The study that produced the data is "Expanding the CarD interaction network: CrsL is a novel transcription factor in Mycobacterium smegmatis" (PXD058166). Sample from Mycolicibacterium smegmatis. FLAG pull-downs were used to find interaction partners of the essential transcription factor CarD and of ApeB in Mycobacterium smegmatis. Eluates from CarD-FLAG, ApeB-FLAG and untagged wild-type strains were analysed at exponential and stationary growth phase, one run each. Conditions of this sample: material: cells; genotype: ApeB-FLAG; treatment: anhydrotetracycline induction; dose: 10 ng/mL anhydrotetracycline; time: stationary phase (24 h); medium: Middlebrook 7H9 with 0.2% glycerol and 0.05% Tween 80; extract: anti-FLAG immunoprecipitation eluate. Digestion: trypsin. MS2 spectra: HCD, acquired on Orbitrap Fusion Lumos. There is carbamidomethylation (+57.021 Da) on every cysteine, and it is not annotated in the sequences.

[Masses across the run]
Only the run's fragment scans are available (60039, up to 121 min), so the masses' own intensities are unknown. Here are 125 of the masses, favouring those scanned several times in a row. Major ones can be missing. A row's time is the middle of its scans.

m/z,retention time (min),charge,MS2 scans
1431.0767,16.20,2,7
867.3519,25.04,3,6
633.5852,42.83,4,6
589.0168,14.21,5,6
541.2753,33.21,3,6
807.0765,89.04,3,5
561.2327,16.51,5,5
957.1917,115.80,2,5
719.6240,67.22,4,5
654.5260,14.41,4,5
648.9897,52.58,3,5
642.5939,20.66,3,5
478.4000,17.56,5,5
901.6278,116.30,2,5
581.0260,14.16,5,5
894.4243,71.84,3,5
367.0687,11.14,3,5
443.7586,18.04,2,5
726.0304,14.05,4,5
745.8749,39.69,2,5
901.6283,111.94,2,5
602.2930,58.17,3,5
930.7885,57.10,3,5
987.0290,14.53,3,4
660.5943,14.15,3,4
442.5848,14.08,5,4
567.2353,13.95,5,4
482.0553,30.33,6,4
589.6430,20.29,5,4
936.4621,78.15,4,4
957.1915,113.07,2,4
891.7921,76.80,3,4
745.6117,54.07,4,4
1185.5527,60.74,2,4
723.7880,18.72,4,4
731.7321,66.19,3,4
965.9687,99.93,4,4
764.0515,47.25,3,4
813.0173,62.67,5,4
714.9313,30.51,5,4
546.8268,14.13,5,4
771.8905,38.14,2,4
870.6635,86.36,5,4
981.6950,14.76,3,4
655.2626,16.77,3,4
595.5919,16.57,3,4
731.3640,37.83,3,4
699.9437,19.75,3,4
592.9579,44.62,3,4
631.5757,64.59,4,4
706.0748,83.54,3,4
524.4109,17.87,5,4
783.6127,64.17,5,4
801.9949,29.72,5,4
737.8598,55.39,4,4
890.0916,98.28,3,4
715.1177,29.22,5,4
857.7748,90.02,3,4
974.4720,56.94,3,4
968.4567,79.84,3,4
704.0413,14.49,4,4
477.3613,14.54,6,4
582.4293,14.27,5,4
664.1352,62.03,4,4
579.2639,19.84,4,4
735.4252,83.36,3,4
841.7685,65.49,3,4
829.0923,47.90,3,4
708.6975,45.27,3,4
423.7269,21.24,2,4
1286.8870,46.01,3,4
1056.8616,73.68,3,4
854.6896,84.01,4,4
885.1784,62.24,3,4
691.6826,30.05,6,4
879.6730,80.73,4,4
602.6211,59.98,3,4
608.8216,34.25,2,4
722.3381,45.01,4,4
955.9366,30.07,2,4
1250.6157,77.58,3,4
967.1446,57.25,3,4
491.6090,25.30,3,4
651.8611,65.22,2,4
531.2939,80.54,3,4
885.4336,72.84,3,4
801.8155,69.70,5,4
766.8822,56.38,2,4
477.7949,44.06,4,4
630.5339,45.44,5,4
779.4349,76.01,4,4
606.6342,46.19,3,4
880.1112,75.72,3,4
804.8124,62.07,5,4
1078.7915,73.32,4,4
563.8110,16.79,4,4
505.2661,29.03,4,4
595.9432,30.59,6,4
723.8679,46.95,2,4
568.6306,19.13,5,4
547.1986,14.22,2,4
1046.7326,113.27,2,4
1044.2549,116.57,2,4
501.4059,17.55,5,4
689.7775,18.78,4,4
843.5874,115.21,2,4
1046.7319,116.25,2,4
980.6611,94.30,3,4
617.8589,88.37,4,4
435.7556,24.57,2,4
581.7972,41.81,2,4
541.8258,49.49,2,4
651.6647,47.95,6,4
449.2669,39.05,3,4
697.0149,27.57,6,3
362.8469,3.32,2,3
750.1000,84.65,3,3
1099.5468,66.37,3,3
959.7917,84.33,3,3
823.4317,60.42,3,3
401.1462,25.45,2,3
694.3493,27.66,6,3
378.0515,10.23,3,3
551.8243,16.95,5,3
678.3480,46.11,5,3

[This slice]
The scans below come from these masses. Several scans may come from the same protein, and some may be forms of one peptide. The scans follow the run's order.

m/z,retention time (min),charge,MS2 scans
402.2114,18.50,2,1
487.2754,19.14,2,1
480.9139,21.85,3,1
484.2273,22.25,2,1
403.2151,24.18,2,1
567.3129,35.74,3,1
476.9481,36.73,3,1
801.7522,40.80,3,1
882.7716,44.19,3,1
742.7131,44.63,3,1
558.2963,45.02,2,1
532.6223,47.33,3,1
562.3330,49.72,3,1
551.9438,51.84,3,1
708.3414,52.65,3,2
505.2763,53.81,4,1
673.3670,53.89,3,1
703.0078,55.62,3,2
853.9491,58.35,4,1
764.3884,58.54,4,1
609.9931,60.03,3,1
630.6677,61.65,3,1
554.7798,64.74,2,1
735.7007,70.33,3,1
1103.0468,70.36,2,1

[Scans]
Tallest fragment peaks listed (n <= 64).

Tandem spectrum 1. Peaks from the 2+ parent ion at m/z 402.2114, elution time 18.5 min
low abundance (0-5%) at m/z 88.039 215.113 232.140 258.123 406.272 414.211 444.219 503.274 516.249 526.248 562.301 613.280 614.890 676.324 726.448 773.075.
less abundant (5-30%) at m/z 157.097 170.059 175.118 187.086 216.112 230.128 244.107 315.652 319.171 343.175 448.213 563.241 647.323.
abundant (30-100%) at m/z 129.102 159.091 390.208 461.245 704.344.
Suggested sequence: VGWAASGR, probability 99%
Source protein: Oxidoreductase (MSMEG_3663, A0QYH8)
Peak assignments:
ion	m/z
a2	129.102
b2	157.097
imm. W	159.091
y1	175.118
y2-NH3	215.113
GW-CO internal	216.112
WA-CO internal	230.128
y2	232.140
GW internal	244.107
WA internal	258.123
y6-NH3^2	315.652
y3	319.171
b3	343.175
y4	390.208
b4	414.211
y5-NH3	444.219
y5	461.245
y6	647.323
y7	704.344

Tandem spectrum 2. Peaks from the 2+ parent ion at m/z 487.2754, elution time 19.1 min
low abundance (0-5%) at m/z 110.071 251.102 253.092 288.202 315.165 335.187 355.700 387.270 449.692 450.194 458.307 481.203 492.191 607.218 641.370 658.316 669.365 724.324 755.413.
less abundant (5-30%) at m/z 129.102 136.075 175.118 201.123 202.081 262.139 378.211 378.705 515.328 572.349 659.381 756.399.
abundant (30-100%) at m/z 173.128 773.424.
Suggested sequence: SINSGGAVLR, probability 99%
Source protein: Oxidoreductase (MSMEG_3663, A0QYH8)
Peak assignments:
ion	m/z
a2	173.128
y1	175.118
b2	201.123
NS internal	202.081
y2	288.202
b3	315.165
y8-H2O^2	378.211
y8-NH3^2	378.705
y3	387.270
y4	458.307
y5	515.328
y6	572.349
y7-H2O	641.370
y7	659.381
y8-H2O	755.413
y8-NH3	756.399
y8	773.424

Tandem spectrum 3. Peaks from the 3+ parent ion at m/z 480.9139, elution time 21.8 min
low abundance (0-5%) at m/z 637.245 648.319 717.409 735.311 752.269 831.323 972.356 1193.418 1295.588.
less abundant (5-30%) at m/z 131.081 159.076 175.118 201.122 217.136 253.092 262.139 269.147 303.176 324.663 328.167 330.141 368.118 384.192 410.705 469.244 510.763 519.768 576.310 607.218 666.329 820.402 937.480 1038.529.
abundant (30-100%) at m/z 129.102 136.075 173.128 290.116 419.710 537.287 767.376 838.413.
Suggested sequence: TGMLTVATEPHQR, probability 99%
Source protein: Oxidoreductase (MSMEG_3663, A0QYH8)
Peak assignments:
ion	m/z
a2	131.081
b2	159.076
TV-CO internal	173.128
y1	175.118
TV internal	201.122
y4^2	269.147
b3	290.116
y2	303.176
y5-H2O^2	324.663
y6^2	384.192
y7-H2O^2	410.705
y7^2	419.710
y8^2	469.244
y9-H2O^2	510.763
y9^2	519.768
y4	537.287
y10^2	576.310
y5-H2O	648.319
y5	666.329
y6	767.376
y7-H2O	820.402
y7	838.413
y8	937.480
y9	1038.529

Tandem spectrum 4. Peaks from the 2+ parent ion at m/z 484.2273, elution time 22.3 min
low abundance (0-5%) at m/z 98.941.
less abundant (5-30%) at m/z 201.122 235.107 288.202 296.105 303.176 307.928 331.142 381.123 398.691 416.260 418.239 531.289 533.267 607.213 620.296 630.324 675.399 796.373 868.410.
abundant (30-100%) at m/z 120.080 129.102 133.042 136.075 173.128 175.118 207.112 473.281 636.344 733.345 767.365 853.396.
Suggested sequence: SFSDDQLR, probability 99%
Source protein: asparagine synthase (glutamine-hydrolyzing) (asnB, A0R058)
Peak assignments:
ion	m/z
imm. F	120.080
y1	175.118
a2	207.112
b2	235.107
y2	288.202
y3	416.260
y4	531.289
y6	733.345

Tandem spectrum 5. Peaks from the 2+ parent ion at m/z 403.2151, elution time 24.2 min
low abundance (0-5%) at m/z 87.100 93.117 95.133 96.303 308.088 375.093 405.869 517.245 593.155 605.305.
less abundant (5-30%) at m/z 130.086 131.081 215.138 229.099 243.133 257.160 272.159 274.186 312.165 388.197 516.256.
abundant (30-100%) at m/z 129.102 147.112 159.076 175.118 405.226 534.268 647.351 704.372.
Suggested sequence: TGLEMVR, probability 99%
Source protein: Oxidoreductase (MSMEG_3663, A0QYH8)
Peak assignments:
ion	m/z
a2	131.081
b2	159.076
y1	175.118
LE-CO internal	215.138
LE internal	243.133
y2-NH3	257.160
b3	272.159
y2	274.186
y3-NH3	388.197
y3	405.226
y4-H2O	516.256
y4-NH3	517.245
y4	534.268
y5	647.351
y6	704.372

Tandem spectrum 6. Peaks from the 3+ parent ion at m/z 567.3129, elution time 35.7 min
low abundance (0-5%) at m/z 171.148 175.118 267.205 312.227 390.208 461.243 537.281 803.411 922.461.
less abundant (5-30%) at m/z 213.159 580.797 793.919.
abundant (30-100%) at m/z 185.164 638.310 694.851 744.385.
Compared with scan 1, this peptide measures about 896.51 Da heavier. The peaks in common include that scan's y1, y4 and y5.
Suggested sequence: IVVIDSNRVGWAASGR, probability 99%
Source protein: Oxidoreductase (MSMEG_3663, A0QYH8)
Peak assignments:
ion	m/z
y1	175.118
a2	185.164
b2	213.159
b3	312.227
y4	390.208
y5	461.243
y10^2	537.281
y11^2	580.797
y12^2	638.310
y13^2	694.851
y14^2	744.385
y15^2	793.919
y8	803.411

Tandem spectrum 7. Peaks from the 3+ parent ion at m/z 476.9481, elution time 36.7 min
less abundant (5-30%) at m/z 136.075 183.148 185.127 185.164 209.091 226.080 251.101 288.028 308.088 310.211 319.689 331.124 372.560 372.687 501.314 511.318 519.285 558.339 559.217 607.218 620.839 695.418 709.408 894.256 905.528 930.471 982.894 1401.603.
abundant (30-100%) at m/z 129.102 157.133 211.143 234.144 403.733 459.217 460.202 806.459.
Suggested sequence: ALEPIVPAHVLNR, probability 99%
Source protein: asparagine synthase (glutamine-hydrolyzing) (asnB, A0R058)
Peak assignments:
ion	m/z
a2	157.133
b2	185.127
PIV internal	310.211
y5^2	319.689
y10^3	372.560
y7^2	403.733
y4	501.314
y10^2	558.339
y6	709.408
y7	806.459
y8	905.528

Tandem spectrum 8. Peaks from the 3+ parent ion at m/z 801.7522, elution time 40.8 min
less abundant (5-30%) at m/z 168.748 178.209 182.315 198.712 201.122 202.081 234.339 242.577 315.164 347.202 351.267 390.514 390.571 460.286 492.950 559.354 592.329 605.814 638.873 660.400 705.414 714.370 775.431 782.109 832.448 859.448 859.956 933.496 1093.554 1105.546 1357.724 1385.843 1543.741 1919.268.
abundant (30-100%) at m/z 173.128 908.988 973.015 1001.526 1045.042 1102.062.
Suggested sequence: SINSGGAVLRIETGDTGDTVITAR, probability 99%
Source protein: Oxidoreductase (MSMEG_3663, A0QYH8)
Peak assignments:
ion	m/z
a2	173.128
b2	201.122
NS internal	202.081
b3	315.164
y3	347.202
y4	460.286
y5	559.354
y6	660.400
y7	775.431
y8	832.448
y16^2	859.448
y16^2 M+1	859.956
y17^2	908.988
y9	933.496
y19^2	973.015
y20^2	1001.526
y21^2	1045.042
y22-NH3^2	1093.554
y22^2	1102.062
y11	1105.546

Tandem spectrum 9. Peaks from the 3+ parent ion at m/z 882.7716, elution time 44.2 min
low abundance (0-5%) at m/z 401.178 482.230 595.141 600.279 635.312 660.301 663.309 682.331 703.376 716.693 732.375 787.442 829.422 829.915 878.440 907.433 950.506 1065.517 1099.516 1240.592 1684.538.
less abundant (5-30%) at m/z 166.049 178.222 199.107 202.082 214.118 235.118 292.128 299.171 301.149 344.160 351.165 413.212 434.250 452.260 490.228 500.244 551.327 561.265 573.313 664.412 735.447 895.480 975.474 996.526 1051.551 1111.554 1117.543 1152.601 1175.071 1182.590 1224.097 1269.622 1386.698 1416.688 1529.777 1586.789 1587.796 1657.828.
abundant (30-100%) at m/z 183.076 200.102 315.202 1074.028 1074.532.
Suggested sequence: AQVNSPTYQAGLFSADTCAIVHPAK, probability 99%
Source protein: Oxidoreductase (MSMEG_3663, A0QYH8)
Peak assignments:
ion	m/z
b2-NH3	183.076
PT internal	199.107
b2	200.102
NS internal	202.082
VN internal	214.118
HP internal	235.118
YQ internal	292.128
b3	299.171
VNS internal	301.149
y3	315.202
b4	413.212
y4-H2O	434.250
y4	452.260
b5-H2O	482.230
PTYQ internal	490.228
b5	500.244
y5	551.327
PTYQA internal	561.265
y12^2	635.312
y6	664.412
y7	735.447
y16^2	829.422
y8	895.480
y9	996.526
y20-NH3^2	1065.517
y20^2	1074.028
y20^2 M+1	1074.532
b11-H2O	1099.516
y10	1111.554
y11	1182.590
y23^2	1224.097
y12	1269.622
y13	1416.688
y14	1529.777
y15	1586.789
y15 M+1	1587.796
y16	1657.828

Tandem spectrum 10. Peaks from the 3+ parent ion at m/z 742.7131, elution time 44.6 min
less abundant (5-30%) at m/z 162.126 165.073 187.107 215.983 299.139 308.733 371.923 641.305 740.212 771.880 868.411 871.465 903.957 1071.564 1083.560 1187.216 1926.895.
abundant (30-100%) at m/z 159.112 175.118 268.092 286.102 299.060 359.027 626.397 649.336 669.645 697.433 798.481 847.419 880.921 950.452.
Suggested sequence: ACAPAGITVQDAGSETAGPIALR, probability 90%
Source protein: Extracellular solute-binding protein (MSMEI_2889, I7FKV9)
Peak assignments:
ion	m/z
y1	175.118
y6	626.397
b7	641.305
y7	697.433
y8	798.481

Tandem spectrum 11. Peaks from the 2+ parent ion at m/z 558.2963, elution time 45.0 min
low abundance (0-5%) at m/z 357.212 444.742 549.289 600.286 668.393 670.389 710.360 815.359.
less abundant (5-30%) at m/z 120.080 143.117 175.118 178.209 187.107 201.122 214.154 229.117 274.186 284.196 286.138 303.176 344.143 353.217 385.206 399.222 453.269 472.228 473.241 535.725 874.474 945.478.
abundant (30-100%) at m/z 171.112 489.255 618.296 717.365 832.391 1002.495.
Suggested sequence: LGLDVEWQR, probability 99%
Source protein: Oxidoreductase (MSMEG_3663, A0QYH8)
Peak assignments:
ion	m/z
a2	143.117
b2	171.112
y1	175.118
LD-CO internal	201.122
LD internal	229.117
b3	284.196
GLD internal	286.138
y2	303.176
DVE internal	344.143
GLDV internal	385.206
b4	399.222
y3-NH3	472.228
y7^2	473.241
y3	489.255
p-H2O^2	549.289
y4-H2O	600.286
y4	618.296
y5	717.365
y6-NH3	815.359
y6	832.391
y7	945.478
y8	1002.495

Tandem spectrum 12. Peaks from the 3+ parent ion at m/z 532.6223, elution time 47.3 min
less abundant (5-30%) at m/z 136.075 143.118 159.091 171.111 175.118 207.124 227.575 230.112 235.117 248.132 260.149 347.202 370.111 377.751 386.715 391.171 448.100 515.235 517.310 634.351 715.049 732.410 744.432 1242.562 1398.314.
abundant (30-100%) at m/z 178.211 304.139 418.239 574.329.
Suggested sequence: VAYVNGFTGLGVAATR, probability 90%
Source protein: Oxidoreductase (MSMEG_3663, A0QYH8)
Peak assignments:
ion	m/z
imm. Y	136.075
a2	143.118
b2	171.111
y1	175.118
y3	347.202
y4	418.239
y5	517.310
y6	574.329
y8	744.432

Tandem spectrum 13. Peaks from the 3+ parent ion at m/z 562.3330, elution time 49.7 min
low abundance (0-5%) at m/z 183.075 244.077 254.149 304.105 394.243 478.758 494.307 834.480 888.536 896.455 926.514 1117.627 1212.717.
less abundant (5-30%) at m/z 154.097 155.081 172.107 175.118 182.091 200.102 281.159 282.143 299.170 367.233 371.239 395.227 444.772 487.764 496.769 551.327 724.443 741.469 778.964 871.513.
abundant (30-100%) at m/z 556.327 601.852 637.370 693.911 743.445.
Suggested sequence: QAVLATNVFPSLLRR, probability 99%
Source protein: Oxidoreductase (MSMEG_3663, A0QYH8)
Peak assignments:
ion	m/z
a2	172.107
y1	175.118
b2-H2O	182.091
b2-NH3	183.075
b2	200.102
b3-H2O	281.159
b3-NH3	282.143
b3	299.170
y6^2	371.239
b4-H2O	394.243
b4-NH3	395.227
y7^2	444.772
y8^2	494.307
y9^2	551.327
p-H2O^3	556.327
y10^2	601.852
y11^2	637.370
y12^2	693.911
y6-NH3	724.443
y6	741.469
y13^2	743.445
y14^2	778.964
y7-NH3	871.513
y7	888.536
b9-H2O	926.514

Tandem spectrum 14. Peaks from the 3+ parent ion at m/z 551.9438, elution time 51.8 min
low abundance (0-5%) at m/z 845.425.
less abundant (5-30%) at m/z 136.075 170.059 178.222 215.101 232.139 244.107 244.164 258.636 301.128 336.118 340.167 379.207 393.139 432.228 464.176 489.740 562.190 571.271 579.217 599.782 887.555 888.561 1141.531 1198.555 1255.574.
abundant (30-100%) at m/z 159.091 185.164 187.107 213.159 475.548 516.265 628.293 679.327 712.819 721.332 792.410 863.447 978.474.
Suggested sequence: IVWGGYDAIYHFGR, probability 99%
Source protein: Oxidoreductase (MSMEG_3663, A0QYH8)
Peak assignments:
ion	m/z
imm. Y	136.075
imm. W	159.091
a2	185.164
b2	213.159
y2	232.139
WG internal	244.107
y4^2	258.636
YH internal	301.128
GYD internal	336.118
y5^2	340.167
y3	379.207
GGYD internal	393.139
y7^2	432.228
y8^2	489.740
y4	516.265
y9^2	571.271
y10^2	599.782
y11^2	628.293
y5	679.327
y12-NH3^2	712.819
y12^2	721.332
y6	792.410
y7	863.447
y8	978.474
y9	1141.531
y10	1198.555
y11	1255.574

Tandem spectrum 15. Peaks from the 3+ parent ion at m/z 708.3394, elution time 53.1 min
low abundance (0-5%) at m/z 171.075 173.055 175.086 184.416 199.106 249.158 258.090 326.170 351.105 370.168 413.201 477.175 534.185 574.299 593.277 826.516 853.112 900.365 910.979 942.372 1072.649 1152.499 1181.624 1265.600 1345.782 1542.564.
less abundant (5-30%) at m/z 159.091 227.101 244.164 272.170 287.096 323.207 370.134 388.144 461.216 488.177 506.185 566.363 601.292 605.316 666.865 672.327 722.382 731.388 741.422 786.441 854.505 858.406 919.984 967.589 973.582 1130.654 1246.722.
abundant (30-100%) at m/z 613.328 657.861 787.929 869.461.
Suggested sequence: M[+15.9949]SDPWTHAPILWAAEEPR, probability 90%
Source protein: Uncharacterized protein (MSMEI_4576, I7FQK8)
Peak assignments:
ion	m/z
imm. W	159.091
b2-CH4SO	171.075
y2	272.170
y5	601.292
y6	672.327
y7	858.406
b8	942.372
b10	1152.499
y10	1181.624
b11	1265.600

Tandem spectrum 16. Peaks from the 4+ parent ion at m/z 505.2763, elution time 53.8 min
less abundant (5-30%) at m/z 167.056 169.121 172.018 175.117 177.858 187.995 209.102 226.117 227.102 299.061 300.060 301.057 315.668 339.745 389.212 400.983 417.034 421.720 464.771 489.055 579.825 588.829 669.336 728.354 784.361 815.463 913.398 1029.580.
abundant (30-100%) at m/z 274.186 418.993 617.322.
Suggested sequence: KLAAHFFLTFPQLDDVR, probability 99%
Source protein: Oxidoreductase (MSMEG_3663, A0QYH8)
Peak assignments:
ion	m/z
y1	175.117
AH internal	209.102
PQ internal	226.117
y2	274.186
y3	389.212
y7^2	421.720
b8^2	464.771
b10-H2O^2	579.825
b10^2	588.829
y5	617.322
y6-NH3	728.354
b9	1029.580

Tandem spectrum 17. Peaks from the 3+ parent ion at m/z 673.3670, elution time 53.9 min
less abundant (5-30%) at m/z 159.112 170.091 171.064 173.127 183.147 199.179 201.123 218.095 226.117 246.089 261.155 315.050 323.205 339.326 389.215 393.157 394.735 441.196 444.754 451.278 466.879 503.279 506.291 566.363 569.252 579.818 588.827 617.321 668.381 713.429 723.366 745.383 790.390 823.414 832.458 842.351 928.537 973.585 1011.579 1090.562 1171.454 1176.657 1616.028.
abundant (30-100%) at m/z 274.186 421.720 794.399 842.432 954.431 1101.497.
Same neutral mass as scan 16, at another charge and at about the same time. The peaks in common include that scan's b10^2, y2, y3, y5 and y7^2.
Suggested sequence: KLAAHFFLTFPQLDDVR, probability 90%
Source protein: Oxidoreductase (MSMEG_3663, A0QYH8)
Peak assignments:
ion	m/z
PQ internal	226.117
y2	274.186
y3	389.215
y7^2	421.720
b9-H2O^2	506.291
PQLDD internal	569.252
b10-H2O^2	579.818
b10^2	588.827
y5	617.321
b6	668.381
y6	745.383
y7	842.432
b8	928.537
b9-H2O	1011.579
y9	1090.562
b10	1176.657

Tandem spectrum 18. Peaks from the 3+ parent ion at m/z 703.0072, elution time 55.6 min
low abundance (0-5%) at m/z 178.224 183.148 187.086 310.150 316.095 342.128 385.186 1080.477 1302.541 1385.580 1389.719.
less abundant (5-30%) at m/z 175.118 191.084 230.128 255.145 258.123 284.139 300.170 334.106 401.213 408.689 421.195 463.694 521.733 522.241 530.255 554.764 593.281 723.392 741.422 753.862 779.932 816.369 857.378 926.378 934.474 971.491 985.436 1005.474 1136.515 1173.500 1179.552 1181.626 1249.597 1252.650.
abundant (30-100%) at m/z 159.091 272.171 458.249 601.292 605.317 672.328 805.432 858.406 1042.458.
Against scan 15, this peptide measures about 16.00 Da lighter. Recurring here: scan 15's y2, y5, y6, y7 and y10. Shifted by that mass: that scan's b8 to 926.378, b10 to 1136.515, b11 to 1249.597.
Suggested sequence: MSDPWTHAPILWAAEEPR, probability 99%
Source protein: Uncharacterized protein (MSMEI_4576, I7FQK8)
Peak assignments:
ion	m/z
imm. W	159.091
y1	175.118
a2	191.084
WA-CO internal	230.128
y2-NH3	255.145
WA internal	258.123
y2	272.171
PW internal	284.139
LW internal	300.170
THA internal	310.150
b3-H2O	316.095
b3	334.106
PWT internal	385.186
y3	401.213
y7-NH3^2	421.195
b8^2	463.694
PWTH internal	522.241
y4	530.255
PWTHA internal	593.281
y5	601.292
y6	672.328
b13^2	753.862
y7	858.406
b8	926.378
y8	971.491
b10	1136.515
y10	1181.626
b11	1249.597
y12	1389.719
Further peaks fit a co-eluting peptide: MRPEDIDAGGMETVFPWR (3+, m/z 703.00): y3 458.249, y4 605.317, y6 805.432, b7 857.378, y7 934.474, b9 985.436, b10 1042.458, b11 1173.500, y10 1179.552, b12 1302.541

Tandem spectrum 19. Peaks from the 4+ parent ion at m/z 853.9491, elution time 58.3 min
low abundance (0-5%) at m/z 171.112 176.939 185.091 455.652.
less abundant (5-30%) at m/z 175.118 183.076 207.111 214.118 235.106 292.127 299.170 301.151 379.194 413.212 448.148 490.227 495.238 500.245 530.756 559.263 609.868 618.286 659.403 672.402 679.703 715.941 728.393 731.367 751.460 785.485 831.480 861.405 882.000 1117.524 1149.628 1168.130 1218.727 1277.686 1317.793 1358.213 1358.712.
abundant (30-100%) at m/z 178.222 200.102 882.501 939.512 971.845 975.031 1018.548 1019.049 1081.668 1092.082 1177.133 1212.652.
Against scan 9, this peptide measures about 766.47 Da heavier. Shared peaks include that scan's b2, b3, b4 and b5. Moved by the same mass, divided by the ion's charge: that scan's y3 to 1081.668 (y10 here), y4 to 1218.727 (y11 here), y5 to 1317.793 (y12 here), y12^2 to 1018.548 (y19^2 here), y16^2 to 1212.652 (y23^2 here).
Suggested sequence: AQVNSPTYQAGLFSADTCAIVHPAKLALELAR, probability 99%
Source protein: Oxidoreductase (MSMEG_3663, A0QYH8)
Peak assignments:
ion	m/z
GL internal	171.112
y1	175.118
b2-NH3	183.076
SP internal	185.091
b2	200.102
FS-CO internal	207.111
VN internal	214.118
FS internal	235.106
YQ internal	292.127
b3	299.170
VNS internal	301.151
b4	413.212
ADTC internal	448.148
PTYQ internal	490.227
b5	500.245
y11^2	609.868
PTYQAG internal	618.286
y12^2	659.403
y6	672.402
y13^2	715.941
y20^3	728.393
y14^2	751.460
y7	785.485
y15^2	831.480
b8	861.405
y16^2	882.000
y16^2 M+1	882.501
y17^2	939.512
y27^3	971.845
y18^2	975.031
y19^2	1018.548
y19^2 M+1	1019.049
y10	1081.668
y20^2	1092.082
b11	1117.524
y22-H2O^2	1168.130
y22^2	1177.133
y23^2	1212.652
y11	1218.727
y12	1317.793
y25^2	1358.213
y25^2 M+1	1358.712

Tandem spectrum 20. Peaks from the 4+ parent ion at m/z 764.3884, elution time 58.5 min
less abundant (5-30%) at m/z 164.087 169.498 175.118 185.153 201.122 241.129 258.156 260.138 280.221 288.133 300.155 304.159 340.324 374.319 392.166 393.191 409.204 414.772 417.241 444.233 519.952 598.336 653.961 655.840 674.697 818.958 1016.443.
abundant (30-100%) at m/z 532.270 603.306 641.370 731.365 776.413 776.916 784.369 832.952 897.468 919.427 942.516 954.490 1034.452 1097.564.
Suggested sequence: TRWPNEIGKLDALGLENLDGMQADIER, probability 99%
Source protein: Oxidoreductase (MSMEG_3663, A0QYH8)
Peak assignments:
ion	m/z
y1	175.118
b2-NH3	241.129
b2	258.156
EIG internal	300.155
y2	304.159
y3	417.241
b3	444.233
y4	532.270
b10^2	598.336
y5	603.306
b11^2	655.840
y6	731.365
b14^2	776.413
b14^2 M+1	776.916
b6	784.369
b15^2	832.952
y8	919.427
y9-H2O	1016.443
y9	1034.452

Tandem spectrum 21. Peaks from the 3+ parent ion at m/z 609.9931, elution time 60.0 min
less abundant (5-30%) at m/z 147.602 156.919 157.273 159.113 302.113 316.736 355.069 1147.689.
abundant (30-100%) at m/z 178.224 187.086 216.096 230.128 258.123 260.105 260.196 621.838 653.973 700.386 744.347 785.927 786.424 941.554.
Suggested sequence: AWNTIWDLKPDIDLK, probability 90%
Source protein: Extracellular solute-binding protein (MSMEI_2889, I7FKV9)
Peak assignments:
ion	m/z
NT internal	216.096
a2	230.128
b2	258.123
y2	260.196
WD internal	302.113
y10^2	621.838
y6	700.386
y13^2	785.927
y13^2 M+1	786.424

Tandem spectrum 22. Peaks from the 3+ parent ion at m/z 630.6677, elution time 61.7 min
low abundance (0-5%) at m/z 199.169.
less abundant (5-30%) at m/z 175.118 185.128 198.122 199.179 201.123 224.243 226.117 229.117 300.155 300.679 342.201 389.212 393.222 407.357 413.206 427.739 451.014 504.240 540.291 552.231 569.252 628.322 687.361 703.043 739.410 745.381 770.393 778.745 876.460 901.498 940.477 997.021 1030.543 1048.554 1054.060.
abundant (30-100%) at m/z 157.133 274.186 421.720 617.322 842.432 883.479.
Compared with scan 16, the neutral mass is about 128.09 Da lighter. Recurring here: scan 16's y1, y2, y3, y5 and y7^2. Moved by the same mass: that scan's b9 to 901.498 (b8 here).
Suggested sequence: LAAHFFLTFPQLDDVR, probability 99%
Source protein: Oxidoreductase (MSMEG_3663, A0QYH8)
Peak assignments:
ion	m/z
a2	157.133
y1	175.118
b2	185.128
PQ-CO internal	198.122
LD-CO internal	201.123
PQ internal	226.117
LD internal	229.117
y2	274.186
y3	389.212
b4	393.222
y7-NH3^2	413.206
y7^2	421.720
y4	504.240
b5	540.291
PQLDD internal	569.252
y5	617.322
b6	687.361
y6	745.381
y7	842.432
b8-H2O	883.479
b8	901.498
b9-H2O	1030.543
b9	1048.554

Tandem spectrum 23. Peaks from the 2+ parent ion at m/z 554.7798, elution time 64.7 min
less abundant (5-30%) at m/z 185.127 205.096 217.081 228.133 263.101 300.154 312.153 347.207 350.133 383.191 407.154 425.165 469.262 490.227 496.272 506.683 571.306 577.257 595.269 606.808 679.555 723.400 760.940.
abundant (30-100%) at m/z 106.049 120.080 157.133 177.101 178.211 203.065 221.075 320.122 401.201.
Suggested sequence: ALDTLGLGFDS, probability 99%
Source protein: Oxidoreductase (MSMEG_3663, A0QYH8)
Peak assignments:
ion	m/z
y1	106.049
imm. F	120.080
a2	157.133
GF-CO internal	177.101
b2	185.127
y2-H2O	203.065
GF internal	205.096
DT internal	217.081
y2	221.075
GLG internal	228.133
FD internal	263.101
b3	300.154
GFD internal	320.122
y3-H2O	350.133
b4-H2O	383.191
b4	401.201
y4-H2O	407.154
y4	425.165
b5-H2O	496.272
b6	571.306
y6-H2O	577.257
y6	595.269
b8-H2O	723.400

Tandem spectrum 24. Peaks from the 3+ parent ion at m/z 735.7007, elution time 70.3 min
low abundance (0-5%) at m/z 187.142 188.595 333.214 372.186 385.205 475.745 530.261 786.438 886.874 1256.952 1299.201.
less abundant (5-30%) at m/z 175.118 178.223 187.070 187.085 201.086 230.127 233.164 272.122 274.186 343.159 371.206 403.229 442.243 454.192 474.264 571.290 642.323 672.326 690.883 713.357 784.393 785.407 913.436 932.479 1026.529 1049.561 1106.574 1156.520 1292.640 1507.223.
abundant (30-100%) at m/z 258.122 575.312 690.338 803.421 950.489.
Suggested sequence: AWLAEAAAEGEGVFLDTAEVR, probability 99%
Source protein: Oxidoreductase (MSMEG_3663, A0QYH8)
Peak assignments:
ion	m/z
y1	175.118
EG internal	187.070
AE internal	201.086
a2	230.127
b2	258.122
AEA internal	272.122
y2	274.186
AEAA internal	343.159
b3	371.206
LAEA internal	385.205
y3	403.229
b4	442.243
y4	474.264
y8^2	475.745
b5	571.290
y5	575.312
b6	642.323
y6-H2O	672.326
y6	690.338
b7	713.357
b8	784.393
y7-H2O	785.407
y7	803.421
b9	913.436
y8-H2O	932.479
y8	950.489
y9	1049.561
y10	1106.574
b12	1156.520
y12	1292.640

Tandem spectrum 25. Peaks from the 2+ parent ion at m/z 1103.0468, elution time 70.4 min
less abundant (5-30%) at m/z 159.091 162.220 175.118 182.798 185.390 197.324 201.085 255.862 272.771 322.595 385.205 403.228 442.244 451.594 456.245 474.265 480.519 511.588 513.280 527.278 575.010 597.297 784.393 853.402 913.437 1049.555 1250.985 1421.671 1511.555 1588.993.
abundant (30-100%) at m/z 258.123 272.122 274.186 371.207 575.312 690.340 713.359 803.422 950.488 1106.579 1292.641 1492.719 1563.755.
Same neutral mass as scan 24, in a different charge state and at about the same time. The peaks in common include scan 24's y4, y5, y6, y7, y8, y9, y10 and y12.
Suggested sequence: AWLAEAAAEGEGVFLDTAEVR, probability 98%
Source protein: Oxidoreductase (MSMEG_3663, A0QYH8)
Peak assignments:
ion	m/z
imm. W	159.091
y1	175.118
AE internal	201.085
b2	258.123
AEA internal	272.122
y2	274.186
b3	371.207
LAEA internal	385.205
y3	403.228
b4	442.244
y4	474.265
y5	575.312
y6	690.340
b7	713.359
b8	784.393
y7	803.422
b9	913.437
y8	950.488
y9	1049.555
y10	1106.579
y12	1292.641
y14	1492.719
y15	1563.755

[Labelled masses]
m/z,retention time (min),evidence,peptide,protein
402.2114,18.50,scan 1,VGWAASGR,Oxidoreductase (A0QYH8)
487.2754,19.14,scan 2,SINSGGAVLR,Oxidoreductase (A0QYH8)
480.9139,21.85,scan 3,TGMLTVATEPHQR,Oxidoreductase (A0QYH8)
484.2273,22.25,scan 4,SFSDDQLR,asnB
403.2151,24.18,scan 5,TGLEMVR,Oxidoreductase (A0QYH8)
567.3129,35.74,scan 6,IVVIDSNRVGWAASGR,Oxidoreductase (A0QYH8)
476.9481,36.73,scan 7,ALEPIVPAHVLNR,asnB
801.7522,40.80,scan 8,SINSGGAVLRIETGDTGDTVITAR,Oxidoreductase (A0QYH8)
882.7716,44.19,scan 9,AQVNSPTYQAGLFSADTCAIVHPAK,Oxidoreductase (A0QYH8)
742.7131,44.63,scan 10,ACAPAGITVQDAGSETAGPIALR,Extracellular solute-binding protein (I7FKV9)
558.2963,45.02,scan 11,LGLDVEWQR,Oxidoreductase (A0QYH8)
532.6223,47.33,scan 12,VAYVNGFTGLGVAATR,Oxidoreductase (A0QYH8)
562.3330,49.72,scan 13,QAVLATNVFPSLLRR,Oxidoreductase (A0QYH8)
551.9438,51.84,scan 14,IVWGGYDAIYHFGR,Oxidoreductase (A0QYH8)
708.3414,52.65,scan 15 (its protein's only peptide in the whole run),M[+15.9949]SDPWTHAPILWAAEEPR,Uncharacterized protein (I7FQK8) (rests on one peptide)
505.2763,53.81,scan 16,KLAAHFFLTFPQLDDVR,Oxidoreductase (A0QYH8)
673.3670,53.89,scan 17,KLAAHFFLTFPQLDDVR,Oxidoreductase (A0QYH8)
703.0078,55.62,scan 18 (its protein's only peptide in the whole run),MSDPWTHAPILWAAEEPR,Uncharacterized protein (I7FQK8) (rests on one peptide)
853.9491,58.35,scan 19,AQVNSPTYQAGLFSADTCAIVHPAKLALELAR,Oxidoreductase (A0QYH8)
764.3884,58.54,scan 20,TRWPNEIGKLDALGLENLDGMQADIER,Oxidoreductase (A0QYH8)
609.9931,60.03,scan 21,AWNTIWDLKPDIDLK,Extracellular solute-binding protein (I7FKV9)
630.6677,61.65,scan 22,LAAHFFLTFPQLDDVR,Oxidoreductase (A0QYH8)
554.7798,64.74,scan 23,ALDTLGLGFDS,Oxidoreductase (A0QYH8)
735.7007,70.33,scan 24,AWLAEAAAEGEGVFLDTAEVR,Oxidoreductase (A0QYH8)
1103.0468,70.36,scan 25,AWLAEAAAEGEGVFLDTAEVR,Oxidoreductase (A0QYH8)

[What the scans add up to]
- Scans 1, 2, 3, 5, 6, 8, 9, 11, 12, 13, 14, 16, 17, 19, 20, 22, 23, 24 and 25: 17 peptides of Oxidoreductase (MSMEG_3663, A0QYH8). These scans cover residues 71-86, 104-205, 222-260, 312-325, 340-356, 383-398, 416-422 and 461-471 of its 471 residues.
- Scans 4 and 7: 2 peptides of asparagine synthase (glutamine-hydrolyzing) (asnB, A0R058). These scans cover residues 456-463 and 557-569 of its 658 residues.
- Scans 10 and 21: 2 peptides of Extracellular solute-binding protein (MSMEI_2889, I7FKV9). These scans cover residues 215-229 and 415-437 of its 555 residues.